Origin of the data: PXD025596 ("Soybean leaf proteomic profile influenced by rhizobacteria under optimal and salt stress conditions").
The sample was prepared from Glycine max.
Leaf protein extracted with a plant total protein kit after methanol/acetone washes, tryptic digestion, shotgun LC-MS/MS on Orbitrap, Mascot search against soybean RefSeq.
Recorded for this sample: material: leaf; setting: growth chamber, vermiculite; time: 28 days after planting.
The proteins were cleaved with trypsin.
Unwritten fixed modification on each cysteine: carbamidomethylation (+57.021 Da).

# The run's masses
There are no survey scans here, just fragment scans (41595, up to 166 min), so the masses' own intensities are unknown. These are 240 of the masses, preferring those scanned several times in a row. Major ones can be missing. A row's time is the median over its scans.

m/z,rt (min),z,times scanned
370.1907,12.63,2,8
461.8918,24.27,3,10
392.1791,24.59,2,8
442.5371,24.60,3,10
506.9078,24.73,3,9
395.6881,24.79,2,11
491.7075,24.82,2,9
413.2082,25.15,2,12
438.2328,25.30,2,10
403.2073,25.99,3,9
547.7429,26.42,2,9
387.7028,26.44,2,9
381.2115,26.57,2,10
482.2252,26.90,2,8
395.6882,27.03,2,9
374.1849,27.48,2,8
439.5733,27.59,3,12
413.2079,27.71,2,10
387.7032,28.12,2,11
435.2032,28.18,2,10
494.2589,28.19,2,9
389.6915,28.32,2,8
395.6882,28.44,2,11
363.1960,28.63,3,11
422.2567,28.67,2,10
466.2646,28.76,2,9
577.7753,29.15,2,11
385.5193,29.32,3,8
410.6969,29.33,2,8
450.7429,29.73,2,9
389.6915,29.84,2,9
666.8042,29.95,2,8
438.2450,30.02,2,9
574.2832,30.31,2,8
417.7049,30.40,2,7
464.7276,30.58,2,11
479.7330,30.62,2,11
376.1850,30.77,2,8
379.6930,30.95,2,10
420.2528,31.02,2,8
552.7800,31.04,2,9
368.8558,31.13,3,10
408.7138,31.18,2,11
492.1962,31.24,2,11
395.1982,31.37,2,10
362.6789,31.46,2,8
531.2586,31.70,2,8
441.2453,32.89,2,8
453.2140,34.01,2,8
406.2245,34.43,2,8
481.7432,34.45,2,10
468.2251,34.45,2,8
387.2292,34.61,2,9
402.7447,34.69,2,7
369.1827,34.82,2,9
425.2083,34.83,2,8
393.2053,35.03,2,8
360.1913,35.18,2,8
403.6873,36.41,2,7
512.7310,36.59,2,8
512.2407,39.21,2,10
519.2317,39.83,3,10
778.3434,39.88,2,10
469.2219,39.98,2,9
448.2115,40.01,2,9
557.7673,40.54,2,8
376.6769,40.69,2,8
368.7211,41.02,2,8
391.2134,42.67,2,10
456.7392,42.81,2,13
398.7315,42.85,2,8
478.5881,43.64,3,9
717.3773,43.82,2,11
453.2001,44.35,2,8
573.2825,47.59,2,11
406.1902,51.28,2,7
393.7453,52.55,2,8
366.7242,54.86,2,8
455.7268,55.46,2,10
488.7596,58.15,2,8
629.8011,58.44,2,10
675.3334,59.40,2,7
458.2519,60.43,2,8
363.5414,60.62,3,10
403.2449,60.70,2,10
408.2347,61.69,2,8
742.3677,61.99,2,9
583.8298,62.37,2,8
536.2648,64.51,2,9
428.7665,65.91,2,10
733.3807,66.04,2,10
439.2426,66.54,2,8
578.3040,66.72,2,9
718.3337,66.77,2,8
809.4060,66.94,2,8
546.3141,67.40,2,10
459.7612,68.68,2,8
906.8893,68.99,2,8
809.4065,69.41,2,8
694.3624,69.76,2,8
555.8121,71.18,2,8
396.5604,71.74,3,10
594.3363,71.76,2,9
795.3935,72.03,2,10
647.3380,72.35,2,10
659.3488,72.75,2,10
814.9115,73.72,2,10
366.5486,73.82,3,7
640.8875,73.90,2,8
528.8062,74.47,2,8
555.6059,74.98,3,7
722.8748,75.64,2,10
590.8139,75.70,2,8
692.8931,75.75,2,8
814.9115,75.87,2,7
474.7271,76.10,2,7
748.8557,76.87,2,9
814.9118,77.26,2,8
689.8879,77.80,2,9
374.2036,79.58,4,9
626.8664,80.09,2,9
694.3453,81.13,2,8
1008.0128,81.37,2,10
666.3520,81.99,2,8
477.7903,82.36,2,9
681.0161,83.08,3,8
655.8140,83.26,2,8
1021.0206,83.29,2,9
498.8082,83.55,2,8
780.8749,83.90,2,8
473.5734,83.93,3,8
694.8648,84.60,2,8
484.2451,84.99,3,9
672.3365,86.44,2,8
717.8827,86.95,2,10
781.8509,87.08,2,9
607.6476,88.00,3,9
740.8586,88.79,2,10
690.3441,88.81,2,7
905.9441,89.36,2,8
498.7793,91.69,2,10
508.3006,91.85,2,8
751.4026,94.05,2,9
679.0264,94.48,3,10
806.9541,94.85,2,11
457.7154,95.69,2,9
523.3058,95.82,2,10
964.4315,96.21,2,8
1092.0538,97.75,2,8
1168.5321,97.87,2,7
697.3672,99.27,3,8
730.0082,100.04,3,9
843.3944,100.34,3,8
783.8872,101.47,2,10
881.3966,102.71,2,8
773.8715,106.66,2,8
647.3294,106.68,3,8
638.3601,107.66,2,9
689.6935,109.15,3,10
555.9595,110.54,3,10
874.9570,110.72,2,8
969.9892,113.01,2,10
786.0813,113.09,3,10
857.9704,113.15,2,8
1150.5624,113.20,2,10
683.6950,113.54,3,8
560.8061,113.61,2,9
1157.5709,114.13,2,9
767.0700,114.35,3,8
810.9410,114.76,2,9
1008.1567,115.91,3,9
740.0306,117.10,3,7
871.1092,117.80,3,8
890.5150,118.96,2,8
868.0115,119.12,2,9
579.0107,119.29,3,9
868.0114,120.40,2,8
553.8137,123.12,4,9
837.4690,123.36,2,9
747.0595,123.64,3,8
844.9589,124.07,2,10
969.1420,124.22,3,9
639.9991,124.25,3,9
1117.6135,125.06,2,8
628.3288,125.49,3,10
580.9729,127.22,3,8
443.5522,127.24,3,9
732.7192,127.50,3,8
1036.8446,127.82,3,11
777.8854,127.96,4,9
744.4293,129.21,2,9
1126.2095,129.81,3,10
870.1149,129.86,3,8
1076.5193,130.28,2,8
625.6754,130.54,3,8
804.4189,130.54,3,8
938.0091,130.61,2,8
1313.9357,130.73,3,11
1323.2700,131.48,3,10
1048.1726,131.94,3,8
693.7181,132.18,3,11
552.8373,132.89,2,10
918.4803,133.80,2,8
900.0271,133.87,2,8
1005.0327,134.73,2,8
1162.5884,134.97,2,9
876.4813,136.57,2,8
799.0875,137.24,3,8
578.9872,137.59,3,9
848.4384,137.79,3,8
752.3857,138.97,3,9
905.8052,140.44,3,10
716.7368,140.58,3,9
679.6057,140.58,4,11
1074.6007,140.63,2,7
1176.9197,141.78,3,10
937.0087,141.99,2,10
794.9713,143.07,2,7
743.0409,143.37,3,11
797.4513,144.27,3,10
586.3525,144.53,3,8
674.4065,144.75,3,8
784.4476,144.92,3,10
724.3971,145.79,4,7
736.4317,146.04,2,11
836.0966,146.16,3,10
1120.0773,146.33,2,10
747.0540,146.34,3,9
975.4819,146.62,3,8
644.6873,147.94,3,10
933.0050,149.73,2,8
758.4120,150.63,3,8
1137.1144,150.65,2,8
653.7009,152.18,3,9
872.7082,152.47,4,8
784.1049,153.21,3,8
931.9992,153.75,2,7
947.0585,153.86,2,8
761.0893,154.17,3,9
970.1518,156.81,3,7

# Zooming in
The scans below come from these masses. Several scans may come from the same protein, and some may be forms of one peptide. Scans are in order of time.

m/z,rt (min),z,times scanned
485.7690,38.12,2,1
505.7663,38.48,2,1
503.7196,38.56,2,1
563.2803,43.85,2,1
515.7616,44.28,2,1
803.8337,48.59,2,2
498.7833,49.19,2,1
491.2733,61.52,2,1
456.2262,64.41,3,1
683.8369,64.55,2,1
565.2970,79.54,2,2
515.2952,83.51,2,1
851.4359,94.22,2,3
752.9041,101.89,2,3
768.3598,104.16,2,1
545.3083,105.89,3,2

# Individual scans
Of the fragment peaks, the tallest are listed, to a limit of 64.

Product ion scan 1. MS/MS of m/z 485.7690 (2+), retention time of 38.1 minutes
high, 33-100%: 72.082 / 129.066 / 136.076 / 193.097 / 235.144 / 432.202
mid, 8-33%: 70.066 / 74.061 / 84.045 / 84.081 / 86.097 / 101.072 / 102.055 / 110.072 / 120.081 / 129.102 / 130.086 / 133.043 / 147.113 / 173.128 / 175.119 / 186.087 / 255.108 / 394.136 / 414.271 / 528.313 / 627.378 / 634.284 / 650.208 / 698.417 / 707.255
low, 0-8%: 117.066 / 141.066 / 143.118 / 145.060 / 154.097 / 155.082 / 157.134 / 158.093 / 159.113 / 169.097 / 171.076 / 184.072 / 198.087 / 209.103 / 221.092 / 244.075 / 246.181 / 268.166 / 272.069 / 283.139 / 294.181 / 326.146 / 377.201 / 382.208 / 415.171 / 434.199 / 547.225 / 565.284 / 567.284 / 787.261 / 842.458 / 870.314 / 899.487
Proposed peptide: AGGSAVNPAVK [99%]
From: G3BP-like protein (LOC100800392, K7MSK3)
Explained peaks:
70.066	P immonium
72.082	V immonium
84.081	K-NH3 immonium
101.072	a_2
129.066	b_2
129.102	y_1-H2O
130.086	y_1-NH3
147.113	y_1
158.093	a_3
186.087	b_3
246.181	y_2
255.108	b_4-H2O
268.166	internal PAV
283.139	internal NPA
326.146	b_5-H2O
382.208	internal AVNP
414.271	y_4
528.313	y_5
627.378	y_6
698.417	y_7
899.487	y_10

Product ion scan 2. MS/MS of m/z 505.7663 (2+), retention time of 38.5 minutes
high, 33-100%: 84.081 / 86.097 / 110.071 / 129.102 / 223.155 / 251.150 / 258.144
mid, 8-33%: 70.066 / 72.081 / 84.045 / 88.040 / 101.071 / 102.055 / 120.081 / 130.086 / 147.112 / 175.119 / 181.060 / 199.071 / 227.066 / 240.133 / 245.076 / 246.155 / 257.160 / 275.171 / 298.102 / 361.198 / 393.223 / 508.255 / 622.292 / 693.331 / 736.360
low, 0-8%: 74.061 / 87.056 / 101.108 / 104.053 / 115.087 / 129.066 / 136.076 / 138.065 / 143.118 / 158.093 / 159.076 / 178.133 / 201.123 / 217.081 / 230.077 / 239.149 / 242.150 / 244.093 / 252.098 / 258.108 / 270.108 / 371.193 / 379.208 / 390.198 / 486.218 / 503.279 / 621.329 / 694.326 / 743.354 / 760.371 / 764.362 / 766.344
Proposed peptide: HLQELDQK [99%]
From: Naringenin,2-oxoglutarate 3-dioxygenase (F3H2, Q3T7D5)
Explained peaks:
84.045	E-H2O immonium
84.081	K-NH3 immonium
86.097	L/I immonium
88.040	D immonium
101.071	Q immonium
101.108	K immonium
102.055	E immonium
110.071	H immonium
129.102	y_1-H2O
130.086	y_1-NH3
147.112	y_1
223.155	a_2
242.150	internal LQ
244.093	internal DQ
251.150	b_2
257.160	y_2-H2O
258.108	internal QE
258.144	y_2-NH3
275.171	y_2
361.198	b_3-H2O
371.193	internal LQE
379.208	b_3
390.198	y_3
486.218	internal QELD
503.279	y_4
508.255	b_4
621.329	b_5
736.360	b_6
743.354	y_6-NH3

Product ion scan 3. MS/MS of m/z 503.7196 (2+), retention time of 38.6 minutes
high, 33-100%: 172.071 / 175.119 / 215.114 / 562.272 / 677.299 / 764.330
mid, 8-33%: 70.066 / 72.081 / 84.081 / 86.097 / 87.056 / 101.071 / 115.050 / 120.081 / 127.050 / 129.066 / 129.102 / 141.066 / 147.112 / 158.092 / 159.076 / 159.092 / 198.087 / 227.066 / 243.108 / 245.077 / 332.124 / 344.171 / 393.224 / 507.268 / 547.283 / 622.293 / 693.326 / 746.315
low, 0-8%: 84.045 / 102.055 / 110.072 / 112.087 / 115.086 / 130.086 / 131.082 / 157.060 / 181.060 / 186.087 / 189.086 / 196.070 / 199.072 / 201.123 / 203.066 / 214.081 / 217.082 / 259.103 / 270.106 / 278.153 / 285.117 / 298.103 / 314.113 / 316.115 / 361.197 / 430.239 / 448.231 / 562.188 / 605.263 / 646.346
Proposed peptide: GGGASDGGSWR [99%]
From: RRM domain-containing protein (LOC100806292, K7KHJ7)
Explained peaks:
87.056	a_2
101.071	internal GA-CO
112.087	R-NH3 immonium
115.050	b_2
129.066	internal GA
131.082	internal AS-CO
141.066	internal AS-H2O
158.092	y_1-NH3
159.076	internal AS
159.092	W immonium
172.071	b_3
175.119	y_1
186.087	internal GGA
203.066	internal SD
215.114	a_4
243.108	b_4
344.171	y_2-NH3
361.197	y_2
448.231	y_3
562.272	y_5
677.299	y_6
746.315	y_7-H2O
764.330	y_7

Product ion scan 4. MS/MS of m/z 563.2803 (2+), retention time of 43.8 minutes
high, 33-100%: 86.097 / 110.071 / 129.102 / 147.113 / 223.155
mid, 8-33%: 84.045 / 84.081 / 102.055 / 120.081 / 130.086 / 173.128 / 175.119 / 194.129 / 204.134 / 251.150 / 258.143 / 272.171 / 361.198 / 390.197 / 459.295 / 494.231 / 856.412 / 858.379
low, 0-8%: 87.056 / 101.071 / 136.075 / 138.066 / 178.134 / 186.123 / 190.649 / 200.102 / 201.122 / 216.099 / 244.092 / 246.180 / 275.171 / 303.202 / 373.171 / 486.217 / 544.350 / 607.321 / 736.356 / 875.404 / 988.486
Proposed peptide: HLQDLENEK [99%]
From: Naringenin,2-oxoglutarate 3-dioxygenase (F3H2, Q3T7D5)
Explained peaks:
84.045	E-H2O immonium
84.081	K-NH3 immonium
86.097	L/I immonium
87.056	N immonium
101.071	Q immonium
102.055	E immonium
110.071	H immonium
129.102	y_1-H2O
130.086	y_1-NH3
147.113	y_1
223.155	a_2
244.092	internal QD
251.150	b_2
258.143	y_2-H2O
361.198	b_3-H2O
373.171	y_3-NH3
390.197	y_3
486.217	internal QDLE
494.231	b_4
607.321	b_5
736.356	b_6
858.379	y_7-NH3
875.404	y_7
988.486	y_8

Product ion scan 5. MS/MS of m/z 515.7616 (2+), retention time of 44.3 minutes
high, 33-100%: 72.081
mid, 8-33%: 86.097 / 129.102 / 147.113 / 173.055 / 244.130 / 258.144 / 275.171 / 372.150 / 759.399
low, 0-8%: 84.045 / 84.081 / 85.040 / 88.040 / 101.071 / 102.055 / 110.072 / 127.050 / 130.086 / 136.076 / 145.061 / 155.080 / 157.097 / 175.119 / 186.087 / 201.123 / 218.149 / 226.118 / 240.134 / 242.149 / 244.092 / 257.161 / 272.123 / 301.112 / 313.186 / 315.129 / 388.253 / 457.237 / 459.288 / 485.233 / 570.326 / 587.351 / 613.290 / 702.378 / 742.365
Proposed peptide: DGVGDQALQK [99%]
From: X8 domain-containing protein (LOC100801269, I1JED8)
Explained peaks:
72.081	V immonium
84.045	Q-NH3 immonium
84.081	K-NH3 immonium
86.097	L/I immonium
88.040	a_1
101.071	Q immonium
129.102	y_1-H2O
130.086	y_1-NH3
145.061	a_2
147.113	y_1
157.097	internal GV
173.055	b_2
242.149	internal LQ
244.092	internal DQ
244.130	a_3
257.161	y_2-H2O
258.144	y_2-NH3
272.123	b_3
275.171	y_2
301.112	internal GDQ
313.186	internal QAL
315.129	internal DQA
372.150	internal GDQA
388.253	y_3
459.288	y_4
570.326	y_5-NH3
587.351	y_5
702.378	y_6
742.365	y_7-NH3
759.399	y_7

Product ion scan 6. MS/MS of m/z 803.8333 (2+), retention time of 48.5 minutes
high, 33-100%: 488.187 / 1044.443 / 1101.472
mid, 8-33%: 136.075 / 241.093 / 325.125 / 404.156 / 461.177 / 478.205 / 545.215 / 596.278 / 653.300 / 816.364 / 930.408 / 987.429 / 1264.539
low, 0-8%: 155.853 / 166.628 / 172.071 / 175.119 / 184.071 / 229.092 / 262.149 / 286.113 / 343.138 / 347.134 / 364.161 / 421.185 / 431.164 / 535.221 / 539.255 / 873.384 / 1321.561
Proposed peptide: GGGGGGYGGGGGYGGGGYSR [99%]
From: RRM domain-containing protein (LOC100806292, K7KHJ7)
Explained peaks:
136.075	Y immonium
172.071	b_3
175.119	y_1
229.092	b_4
262.149	y_2
286.113	b_5
325.125	b_6-H2O
343.138	b_6
488.187	b_7-H2O
539.255	y_5
545.215	b_8-H2O
596.278	y_6
653.300	y_7
816.364	y_8
873.384	y_9
930.408	y_10
987.429	y_11
1044.443	y_12
1101.472	y_13
1264.539	y_14
1321.561	y_15

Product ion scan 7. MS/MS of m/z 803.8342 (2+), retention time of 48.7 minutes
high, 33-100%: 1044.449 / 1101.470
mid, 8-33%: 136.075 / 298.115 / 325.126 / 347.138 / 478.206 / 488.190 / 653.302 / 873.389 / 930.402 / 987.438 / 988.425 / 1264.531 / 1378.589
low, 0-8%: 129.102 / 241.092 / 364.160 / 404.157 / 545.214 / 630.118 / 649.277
The same precursor as scan 6 and at about the same time. Recurring here: scan 6's y_7, y_9, y_10, y_11, y_12, y_13 and y_14.
Proposed peptide: GGGGGGYGGGGGYGGGGYSR [90%]
From: RRM domain-containing protein (LOC100806292, K7KHJ7)
Explained peaks:
136.075	Y immonium
325.126	b_6-H2O
488.190	b_7-H2O
545.214	b_8-H2O
653.302	y_7
873.389	y_9
930.402	y_10
987.438	y_11
1044.449	y_12
1101.470	y_13
1264.531	y_14
1378.589	y_16

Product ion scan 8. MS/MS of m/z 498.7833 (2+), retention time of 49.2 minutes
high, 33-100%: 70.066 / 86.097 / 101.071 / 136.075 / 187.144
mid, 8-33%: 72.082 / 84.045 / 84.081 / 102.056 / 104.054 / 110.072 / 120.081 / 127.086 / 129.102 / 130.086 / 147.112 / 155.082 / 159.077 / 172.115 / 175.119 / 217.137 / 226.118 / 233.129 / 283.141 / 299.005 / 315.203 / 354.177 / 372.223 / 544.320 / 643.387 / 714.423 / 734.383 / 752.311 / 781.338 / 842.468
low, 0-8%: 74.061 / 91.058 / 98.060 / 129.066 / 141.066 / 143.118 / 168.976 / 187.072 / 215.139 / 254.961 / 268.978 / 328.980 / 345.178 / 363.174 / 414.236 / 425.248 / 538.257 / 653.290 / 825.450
Proposed peptide: GPQAVGQAIR [99%]
From: arginine--tRNA ligase (LOC100819533, I1KJR2)
Explained peaks:
70.066	P immonium
72.082	V immonium
84.045	Q-NH3 immonium
86.097	L/I immonium
101.071	Q immonium
127.086	a_2
155.082	b_2
175.119	y_1
226.118	internal PQ
283.141	b_3
354.177	b_4
544.320	y_5
643.387	y_6
714.423	y_7
825.450	y_8-NH3

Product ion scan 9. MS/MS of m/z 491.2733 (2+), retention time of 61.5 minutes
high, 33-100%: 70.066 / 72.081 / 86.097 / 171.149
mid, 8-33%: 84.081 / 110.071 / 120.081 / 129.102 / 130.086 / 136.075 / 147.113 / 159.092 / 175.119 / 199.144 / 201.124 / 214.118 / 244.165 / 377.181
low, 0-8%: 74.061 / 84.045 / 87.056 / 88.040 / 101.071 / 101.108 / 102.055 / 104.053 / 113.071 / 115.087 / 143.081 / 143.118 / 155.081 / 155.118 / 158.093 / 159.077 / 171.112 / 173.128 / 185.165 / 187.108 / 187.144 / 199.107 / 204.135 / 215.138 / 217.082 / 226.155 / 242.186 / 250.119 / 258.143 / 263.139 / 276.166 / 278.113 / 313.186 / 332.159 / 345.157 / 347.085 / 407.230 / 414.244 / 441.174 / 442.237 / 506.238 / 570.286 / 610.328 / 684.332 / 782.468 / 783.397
Proposed peptide: VVVNYYPK [99%]
From: Naringenin,2-oxoglutarate 3-dioxygenase (F3H2, Q3T7D5)
Explained peaks:
70.066	P immonium
72.081	V immonium
84.081	K-NH3 immonium
87.056	N immonium
101.108	K immonium
129.102	y_1-H2O
130.086	y_1-NH3
136.075	Y immonium
147.113	y_1
171.149	a_2
199.144	b_2
214.118	internal VN
226.155	y_2-H2O
244.165	y_2
250.119	internal NY-CO
278.113	internal NY
313.186	internal VVN
377.181	internal VNY
407.230	y_3
441.174	internal NYY
570.286	y_4
684.332	y_5
783.397	y_6

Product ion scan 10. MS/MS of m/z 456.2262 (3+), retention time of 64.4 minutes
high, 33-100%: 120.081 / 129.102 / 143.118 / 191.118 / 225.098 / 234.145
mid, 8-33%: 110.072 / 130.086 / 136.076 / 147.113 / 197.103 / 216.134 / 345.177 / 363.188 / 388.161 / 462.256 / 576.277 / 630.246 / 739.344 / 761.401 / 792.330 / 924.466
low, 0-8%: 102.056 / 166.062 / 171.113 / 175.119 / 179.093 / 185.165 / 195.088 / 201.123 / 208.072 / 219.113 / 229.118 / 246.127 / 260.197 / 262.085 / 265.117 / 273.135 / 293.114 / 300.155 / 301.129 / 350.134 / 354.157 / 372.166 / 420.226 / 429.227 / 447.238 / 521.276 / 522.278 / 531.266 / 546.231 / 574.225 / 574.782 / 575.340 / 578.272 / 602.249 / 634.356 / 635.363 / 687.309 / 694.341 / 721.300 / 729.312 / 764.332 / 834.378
Proposed peptide: AFSHYGEIVESK [99%]
From: RRM domain-containing protein (LOC100806292, K7KHJ7)
Explained peaks:
102.056	E immonium
110.072	H immonium
120.081	F immonium
129.102	y_1-H2O
130.086	y_1-NH3
136.076	Y immonium
147.113	y_1
191.118	a_2
197.103	internal SH-CO
201.123	internal VE-CO
216.134	y_2-H2O
219.113	b_2
225.098	internal SH
229.118	internal VE
234.145	y_2
273.135	internal HY-CO
300.155	internal GEI
301.129	internal HY
345.177	y_3-H2O
350.134	internal YGE
354.157	internal FSH-H2O
363.188	y_3
372.166	internal FSH
388.161	internal SHY
462.256	y_4
531.266	y_9(2+)
574.782	y_10(2+)
575.340	y_5
761.401	y_7
764.332	a_7
792.330	b_7
924.466	y_8
Likely co-fragmented peptide: NDRDEVLTCIK (3+, m/z 454.89): y_2 260.197, y_3 420.226, y_4 521.276, b_5 630.246, y_5 634.356, b_6 729.312

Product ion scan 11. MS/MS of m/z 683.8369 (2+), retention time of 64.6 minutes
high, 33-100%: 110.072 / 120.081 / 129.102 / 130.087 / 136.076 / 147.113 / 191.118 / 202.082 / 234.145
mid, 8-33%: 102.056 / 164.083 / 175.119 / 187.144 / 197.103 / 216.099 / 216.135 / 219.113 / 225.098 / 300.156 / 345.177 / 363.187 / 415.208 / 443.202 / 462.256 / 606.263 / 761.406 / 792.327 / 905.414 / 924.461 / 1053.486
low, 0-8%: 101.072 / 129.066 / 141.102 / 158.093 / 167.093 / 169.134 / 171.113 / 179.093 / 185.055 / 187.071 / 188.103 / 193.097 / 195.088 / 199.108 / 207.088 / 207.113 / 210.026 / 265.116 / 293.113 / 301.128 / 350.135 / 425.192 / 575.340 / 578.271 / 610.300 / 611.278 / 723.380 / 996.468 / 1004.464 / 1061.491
The same neutral mass as scan 10, in a different charge state and at about the same time. The peaks in common include scan 10's b_7, y_1, y_2, y_3, y_4, y_5, y_7 and y_8.
Proposed peptide: AFSHYGEIVESK [99%]
From: RRM domain-containing protein (LOC100806292, K7KHJ7)
Explained peaks:
102.056	E immonium
110.072	H immonium
120.081	F immonium
129.102	y_1-H2O
130.087	y_1-NH3
136.076	Y immonium
147.113	y_1
187.071	internal GE
191.118	a_2
197.103	internal SH-CO
207.088	internal SH-H2O
216.135	y_2-H2O
219.113	b_2
225.098	internal SH
234.145	y_2
300.156	internal GEI
301.128	internal HY
345.177	y_3-H2O
350.135	internal YGE
363.187	y_3
415.208	a_4
425.192	b_4-H2O
443.202	b_4
462.256	y_4
575.340	y_5
578.271	a_5
606.263	b_5
761.406	y_7
792.327	b_7
905.414	b_8
924.461	y_8

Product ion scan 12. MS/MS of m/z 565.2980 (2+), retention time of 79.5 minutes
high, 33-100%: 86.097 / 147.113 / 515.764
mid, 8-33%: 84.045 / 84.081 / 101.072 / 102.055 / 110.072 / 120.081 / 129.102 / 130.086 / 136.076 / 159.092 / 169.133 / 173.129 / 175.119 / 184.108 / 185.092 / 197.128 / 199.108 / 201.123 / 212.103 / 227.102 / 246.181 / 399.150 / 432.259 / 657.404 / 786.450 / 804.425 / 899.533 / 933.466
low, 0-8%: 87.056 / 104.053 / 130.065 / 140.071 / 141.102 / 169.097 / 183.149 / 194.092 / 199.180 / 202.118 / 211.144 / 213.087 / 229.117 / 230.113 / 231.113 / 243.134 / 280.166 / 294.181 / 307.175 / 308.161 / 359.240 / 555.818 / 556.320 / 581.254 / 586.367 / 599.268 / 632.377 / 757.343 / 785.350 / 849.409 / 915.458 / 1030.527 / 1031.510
Proposed peptide: VPEGDSLWVK [99%]
From: Riboflavin synthase (LOC100809163, A0A0R0HH51)
Explained peaks:
84.045	E-H2O immonium
84.081	K-NH3 immonium
86.097	L/I immonium
102.055	E immonium
129.102	y_1-H2O
130.086	y_1-NH3
147.113	y_1
159.092	W immonium
169.133	a_2
173.129	internal SL-CO
197.128	b_2
199.108	internal PE-CO
201.123	internal SL
227.102	internal PE
246.181	y_2
308.161	b_3-H2O
399.150	internal PEGD
432.259	y_3
515.764	y_9(2+)
599.268	internal PEGDSL
632.377	y_5
804.425	y_7
915.458	y_8-H2O
933.466	y_8
1030.527	y_9
Likely co-fragmented peptide: QTIEANLALR (2+, m/z 564.82): y_1 175.119, b_2 230.113, y_3 359.240, y_5 586.367, y_6 657.404, y_7 786.450, y_8 899.533

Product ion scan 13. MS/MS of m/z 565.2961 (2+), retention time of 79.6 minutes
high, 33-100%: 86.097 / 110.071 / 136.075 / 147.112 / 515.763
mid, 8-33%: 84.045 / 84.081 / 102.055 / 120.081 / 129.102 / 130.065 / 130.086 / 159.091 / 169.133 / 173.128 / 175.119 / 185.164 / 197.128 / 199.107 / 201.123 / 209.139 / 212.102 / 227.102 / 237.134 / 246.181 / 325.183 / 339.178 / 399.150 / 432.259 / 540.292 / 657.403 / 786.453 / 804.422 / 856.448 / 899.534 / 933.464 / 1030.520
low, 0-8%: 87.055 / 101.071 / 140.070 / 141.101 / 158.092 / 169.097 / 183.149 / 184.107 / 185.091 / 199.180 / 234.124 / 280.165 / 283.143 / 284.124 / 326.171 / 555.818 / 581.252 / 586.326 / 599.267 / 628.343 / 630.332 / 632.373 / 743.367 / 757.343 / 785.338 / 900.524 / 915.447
The same precursor as scan 12 and at about the same time. Shared peaks include that scan's y_1, y_2, y_3, y_5, y_7, y_8, y_9 and y_9(2+).
Proposed peptide: VPEGDSLWVK [99%]
From: Riboflavin synthase (LOC100809163, A0A0R0HH51)
Explained peaks:
84.045	E-H2O immonium
84.081	K-NH3 immonium
86.097	L/I immonium
102.055	E immonium
129.102	y_1-H2O
130.086	y_1-NH3
147.112	y_1
159.091	W immonium
169.133	a_2
197.128	b_2
246.181	y_2
284.124	internal PEG
326.171	b_3
399.150	internal PEGD
432.259	y_3
515.763	y_9(2+)
599.267	internal PEGDSL
632.373	y_5
804.422	y_7
915.447	y_8-H2O
933.464	y_8
1030.520	y_9

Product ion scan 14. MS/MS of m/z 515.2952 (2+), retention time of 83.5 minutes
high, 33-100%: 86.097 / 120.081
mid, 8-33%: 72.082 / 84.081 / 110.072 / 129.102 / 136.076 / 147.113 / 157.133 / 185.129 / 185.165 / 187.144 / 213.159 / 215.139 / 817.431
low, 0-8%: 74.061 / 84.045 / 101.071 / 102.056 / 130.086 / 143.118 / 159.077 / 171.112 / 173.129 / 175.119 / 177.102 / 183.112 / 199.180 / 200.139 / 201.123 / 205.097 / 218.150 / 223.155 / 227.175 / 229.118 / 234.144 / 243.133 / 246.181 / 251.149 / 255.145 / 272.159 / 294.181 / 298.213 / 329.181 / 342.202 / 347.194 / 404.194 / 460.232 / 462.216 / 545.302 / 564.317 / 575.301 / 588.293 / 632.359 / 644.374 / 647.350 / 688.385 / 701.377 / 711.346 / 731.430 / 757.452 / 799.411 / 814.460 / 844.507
Proposed peptide: LVELLDEAK [99%]
From: arginine--tRNA ligase (LOC100819533, I1KJR2)
Explained peaks:
72.082	V immonium
84.045	E-H2O immonium
84.081	K-NH3 immonium
86.097	L/I immonium
102.056	E immonium
129.102	y_1-H2O
130.086	y_1-NH3
147.113	y_1
185.165	a_2
199.180	internal LL-CO
200.139	y_2-H2O
201.123	y_2-NH3
213.159	b_2
215.139	internal EL-CO
218.150	y_2
227.175	internal LL
229.118	internal VE
243.133	internal EL
329.181	y_3-H2O
342.202	b_3
347.194	y_3
462.216	y_4
575.301	y_5
688.385	y_6
799.411	y_7-H2O
817.431	y_7
Likely co-fragmented peptide: AILVGESIVK (2+, m/z 514.82): b_2 185.129, y_2 246.181, b_3 298.213, y_6 632.359, y_7 731.430, y_8 844.507

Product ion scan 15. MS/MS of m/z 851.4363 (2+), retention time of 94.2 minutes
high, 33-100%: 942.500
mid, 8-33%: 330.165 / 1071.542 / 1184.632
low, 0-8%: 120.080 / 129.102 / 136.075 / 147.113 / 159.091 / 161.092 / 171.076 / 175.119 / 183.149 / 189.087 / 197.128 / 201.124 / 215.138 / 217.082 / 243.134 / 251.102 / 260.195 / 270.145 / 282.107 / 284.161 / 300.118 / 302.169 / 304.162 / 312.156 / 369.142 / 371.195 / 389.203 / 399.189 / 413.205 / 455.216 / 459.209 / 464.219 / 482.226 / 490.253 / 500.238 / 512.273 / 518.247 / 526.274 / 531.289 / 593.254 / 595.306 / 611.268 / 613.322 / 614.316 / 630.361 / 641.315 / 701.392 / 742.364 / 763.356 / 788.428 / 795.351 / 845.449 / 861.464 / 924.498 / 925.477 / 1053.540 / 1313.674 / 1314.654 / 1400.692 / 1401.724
Proposed peptide: TSLSELEPGSAVNLER [99%]
From: Riboflavin synthase (LOC100809163, A0A0R0HH51)
Explained peaks:
161.092	a_2
171.076	b_2-H2O
175.119	y_1
189.087	b_2
201.124	internal SL
215.138	internal EL-CO
217.082	internal SE
243.134	internal EL
284.161	b_3-H2O
302.169	b_3
304.162	y_2
312.156	internal LSE-H2O
330.165	internal LSE
371.195	b_4-H2O
389.203	b_4
459.209	internal SELE
490.253	a_5
500.238	b_5-H2O
518.247	b_5
531.289	y_4
613.322	b_6-H2O
630.361	y_5
701.392	y_6
742.364	b_7-H2O
788.428	y_7
845.449	y_8
924.498	y_9-H2O
925.477	y_9-NH3
942.500	y_9
1053.540	y_10-H2O
1071.542	y_10
1184.632	y_11
1313.674	y_12
1400.692	y_13

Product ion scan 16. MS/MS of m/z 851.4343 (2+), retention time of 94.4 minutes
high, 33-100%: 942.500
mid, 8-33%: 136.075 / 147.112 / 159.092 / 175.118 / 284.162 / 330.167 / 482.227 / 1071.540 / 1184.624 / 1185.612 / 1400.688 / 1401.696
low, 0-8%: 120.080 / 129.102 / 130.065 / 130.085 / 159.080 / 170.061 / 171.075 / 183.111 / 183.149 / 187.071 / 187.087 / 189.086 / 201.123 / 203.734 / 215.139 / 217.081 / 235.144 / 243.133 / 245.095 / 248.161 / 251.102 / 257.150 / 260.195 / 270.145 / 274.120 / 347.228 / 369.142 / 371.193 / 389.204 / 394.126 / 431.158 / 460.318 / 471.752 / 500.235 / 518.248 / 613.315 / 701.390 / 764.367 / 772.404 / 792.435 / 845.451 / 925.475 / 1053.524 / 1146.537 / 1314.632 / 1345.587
Same precursor as scan 15 and at about the same time. The peaks in common include that scan's b_5, y_1, y_6, y_8, y_9, y_10, y_11 and y_13.
Proposed peptide: TSLSELEPGSAVNLER [99%]
From: Riboflavin synthase (LOC100809163, A0A0R0HH51)
Explained peaks:
171.075	b_2-H2O
175.118	y_1
183.111	internal SL-H2O
189.086	b_2
201.123	internal SL
215.139	internal EL-CO
217.081	internal SE
243.133	internal EL
284.162	b_3-H2O
330.167	internal LSE
371.193	b_4-H2O
389.204	b_4
471.752	y_9(2+)
500.235	b_5-H2O
518.248	b_5
613.315	b_6-H2O
701.390	y_6
845.451	y_8
925.475	y_9-NH3
942.500	y_9
1053.524	y_10-H2O
1071.540	y_10
1184.624	y_11
1400.688	y_13
1401.696	y_13 13C

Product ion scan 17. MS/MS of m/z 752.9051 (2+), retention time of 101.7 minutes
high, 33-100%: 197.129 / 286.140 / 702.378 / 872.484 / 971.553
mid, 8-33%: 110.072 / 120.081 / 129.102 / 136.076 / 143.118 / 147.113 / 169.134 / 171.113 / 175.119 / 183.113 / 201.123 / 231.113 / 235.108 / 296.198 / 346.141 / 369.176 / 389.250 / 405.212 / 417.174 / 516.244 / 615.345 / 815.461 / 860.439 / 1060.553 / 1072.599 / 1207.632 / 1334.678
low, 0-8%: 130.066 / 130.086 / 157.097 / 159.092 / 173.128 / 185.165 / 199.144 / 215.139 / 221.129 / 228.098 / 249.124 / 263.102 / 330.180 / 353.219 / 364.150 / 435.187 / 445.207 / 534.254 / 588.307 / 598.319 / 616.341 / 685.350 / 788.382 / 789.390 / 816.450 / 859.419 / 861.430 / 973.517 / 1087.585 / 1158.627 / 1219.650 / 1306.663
Proposed peptide: VADFTVGLSPETLR [99%]
From: Riboflavin synthase (LOC100809163, A0A0R0HH51)
Explained peaks:
120.081	F immonium
129.102	internal VG-CO
143.118	a_2
157.097	internal VG
171.113	b_2
173.128	internal TV-CO
175.119	y_1
183.113	internal TV-H2O
197.129	internal TL-H2O
201.123	internal TV
215.139	internal TL
221.129	internal FT-CO
231.113	internal FT-H2O
235.108	internal DF-CO
249.124	internal FT
263.102	internal DF
286.140	b_3
346.141	internal DFT-H2O
364.150	internal DFT
389.250	y_3
405.212	internal FTVG
435.187	internal ADFT
516.244	b_5-H2O
534.254	b_5
598.319	y_5-NH3
615.345	y_5
685.350	y_6-NH3
702.378	y_6
815.461	y_7
872.484	y_8
971.553	y_9
1072.599	y_10

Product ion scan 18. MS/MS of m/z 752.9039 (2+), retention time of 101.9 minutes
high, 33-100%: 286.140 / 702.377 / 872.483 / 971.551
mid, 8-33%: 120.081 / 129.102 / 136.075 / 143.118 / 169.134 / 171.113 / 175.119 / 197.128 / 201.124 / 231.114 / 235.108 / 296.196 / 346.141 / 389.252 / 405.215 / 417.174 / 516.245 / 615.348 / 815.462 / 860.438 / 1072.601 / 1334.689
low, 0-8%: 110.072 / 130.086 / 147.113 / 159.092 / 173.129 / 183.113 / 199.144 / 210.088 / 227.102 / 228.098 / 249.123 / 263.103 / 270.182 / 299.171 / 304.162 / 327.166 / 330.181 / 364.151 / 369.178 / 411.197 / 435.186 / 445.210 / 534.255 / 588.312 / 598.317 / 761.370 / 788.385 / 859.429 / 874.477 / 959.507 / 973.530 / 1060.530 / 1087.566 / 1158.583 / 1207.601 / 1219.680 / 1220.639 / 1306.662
Same precursor as scan 17 and at about the same time. Recurring here: that scan's y_1, y_3, y_5, y_6, y_7, y_8, y_9 and y_10.
Proposed peptide: VADFTVGLSPETLR [99%]
From: Riboflavin synthase (LOC100809163, A0A0R0HH51)
Explained peaks:
120.081	F immonium
143.118	a_2
171.113	b_2
173.129	internal TV-CO
175.119	y_1
183.113	internal TV-H2O
201.124	internal TV
227.102	internal PE
231.114	internal FT-H2O
235.108	internal DF-CO
249.123	internal FT
263.103	internal DF
270.182	internal VGL
286.140	b_3
346.141	internal DFT-H2O
364.151	internal DFT
389.252	y_3
405.215	internal FTVG
435.186	internal ADFT
516.245	b_5-H2O
534.255	b_5
598.317	y_5-NH3
615.348	y_5
702.377	y_6
815.462	y_7
872.483	y_8
971.551	y_9
1072.601	y_10
1219.680	y_11
1334.689	y_12

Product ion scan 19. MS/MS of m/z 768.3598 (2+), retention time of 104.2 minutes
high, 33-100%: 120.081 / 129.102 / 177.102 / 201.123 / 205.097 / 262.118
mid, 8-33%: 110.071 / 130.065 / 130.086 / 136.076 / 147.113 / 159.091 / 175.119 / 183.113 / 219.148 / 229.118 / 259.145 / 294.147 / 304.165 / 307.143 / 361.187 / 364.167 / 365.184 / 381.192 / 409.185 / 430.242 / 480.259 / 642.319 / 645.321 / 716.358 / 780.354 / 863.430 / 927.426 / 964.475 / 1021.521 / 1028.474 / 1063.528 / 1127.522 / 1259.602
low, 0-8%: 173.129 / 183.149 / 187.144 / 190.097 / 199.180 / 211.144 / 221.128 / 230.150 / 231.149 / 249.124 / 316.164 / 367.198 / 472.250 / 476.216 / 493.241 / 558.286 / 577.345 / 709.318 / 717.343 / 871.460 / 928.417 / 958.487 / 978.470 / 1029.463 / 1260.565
Proposed peptide: GFGFVTFASEQAM[Oxidation]K [85%]; GFGFVTFASEQSMK [15%]
Another sequence also explains some of the peaks.
From: RRM domain-containing protein (LOC100806292, K7KHJ7)
Explained peaks, assuming the first:
120.081	F immonium
129.102	y_1-H2O
130.086	y_1-NH3
147.113	y_1
173.129	internal VT-CO
177.102	a_2
183.113	internal VT-H2O
201.123	internal VT
205.097	b_2
221.128	internal TF-CO
230.150	y_2-CH4SO
249.124	internal TF
262.118	b_3
294.147	y_2
304.165	internal GFV
365.184	y_3
381.192	a_4
409.185	b_4
476.216	y_4-NH3
493.241	y_4
558.286	y_5-CH4SO
645.321	y_6-CH4SO
709.318	y_6
716.358	y_7-CH4SO
780.354	y_7
863.430	y_8-CH4SO
927.426	y_8
964.475	y_9-CH4SO
1028.474	y_9
1127.522	y_10

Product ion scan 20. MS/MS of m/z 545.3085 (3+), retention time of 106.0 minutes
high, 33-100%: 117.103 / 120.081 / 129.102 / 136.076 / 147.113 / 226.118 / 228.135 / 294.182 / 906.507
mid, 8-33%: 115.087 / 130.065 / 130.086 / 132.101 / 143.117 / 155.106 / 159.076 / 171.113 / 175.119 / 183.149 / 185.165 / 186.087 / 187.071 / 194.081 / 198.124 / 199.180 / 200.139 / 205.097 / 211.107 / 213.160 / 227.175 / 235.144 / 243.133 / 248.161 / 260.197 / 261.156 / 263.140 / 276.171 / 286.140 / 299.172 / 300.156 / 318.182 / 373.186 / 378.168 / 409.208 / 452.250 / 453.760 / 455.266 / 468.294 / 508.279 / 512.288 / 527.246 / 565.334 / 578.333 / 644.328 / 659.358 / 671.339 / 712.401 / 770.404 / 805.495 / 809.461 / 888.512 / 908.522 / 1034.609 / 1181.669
Proposed peptide: VQPQFKPPFLGFTK [99%]
From: Uncharacterized protein (LOC100306434, C6SZD5)
Explained peaks:
120.081	F immonium
129.102	y_1-H2O
130.086	y_1-NH3
147.113	y_1
200.139	a_2
211.107	b_2-NH3
228.135	b_2
248.161	y_2
318.182	internal FLG
373.186	internal PQF
452.250	y_4
453.760	y_8(2+)
455.266	internal PPFL
512.288	y_13(3+)
565.334	y_5
659.358	internal PPFLGF
712.401	y_6
809.461	y_7
906.507	y_8
1034.609	y_9
1181.669	y_10

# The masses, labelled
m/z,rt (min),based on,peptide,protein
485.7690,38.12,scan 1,AGGSAVNPAVK,G3BP-like protein (K7MSK3)
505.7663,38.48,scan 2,HLQELDQK,F3H2
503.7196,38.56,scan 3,GGGASDGGSWR,RRM domain-containing protein (K7KHJ7)
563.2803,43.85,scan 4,HLQDLENEK,F3H2
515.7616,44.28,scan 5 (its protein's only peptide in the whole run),DGVGDQALQK,X8 domain-containing protein (I1JED8) (rests on one peptide)
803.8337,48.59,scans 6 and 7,GGGGGGYGGGGGYGGGGYSR,RRM domain-containing protein (K7KHJ7)
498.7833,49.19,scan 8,GPQAVGQAIR,arginine--tRNA ligase (I1KJR2)
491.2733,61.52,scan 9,VVVNYYPK,F3H2
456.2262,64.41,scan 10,AFSHYGEIVESK,RRM domain-containing protein (K7KHJ7)
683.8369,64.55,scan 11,AFSHYGEIVESK,RRM domain-containing protein (K7KHJ7)
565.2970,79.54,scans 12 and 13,VPEGDSLWVK,Riboflavin synthase (A0A0R0HH51)
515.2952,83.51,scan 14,LVELLDEAK,arginine--tRNA ligase (I1KJR2)
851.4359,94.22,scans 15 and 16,TSLSELEPGSAVNLER,Riboflavin synthase (A0A0R0HH51)
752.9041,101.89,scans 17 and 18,VADFTVGLSPETLR,Riboflavin synthase (A0A0R0HH51)
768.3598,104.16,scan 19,GFGFVTFASEQAM[Oxidation]K,RRM domain-containing protein (K7KHJ7)
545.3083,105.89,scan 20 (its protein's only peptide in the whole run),VQPQFKPPFLGFTK,Uncharacterized protein (C6SZD5) (rests on one peptide)

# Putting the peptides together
- Scans 2, 4 and 9: 3 peptides of Naringenin,2-oxoglutarate 3-dioxygenase (F3H2, Q3T7D5). These scans cover residues 200-207 and 347-363 of its 376 residues.
- Scans 3, 6, 7, 10, 11 and 19: 4 peptides of RRM domain-containing protein (LOC100806292, K7KHJ7). These scans cover residues 27-38, 50-63, 90-109 and 174-184 of its 185 residues.
- Scans 8 and 14: 2 peptides of arginine--tRNA ligase (LOC100819533, I1KJR2). These scans cover residues 74-83 and 409-417 of its 597 residues.
- Scans 12, 13, 15, 16, 17 and 18: 3 peptides of Riboflavin synthase (LOC100809163, A0A0R0HH51). These scans cover residues 124-137, 139-154 and 181-190 of its 275 residues.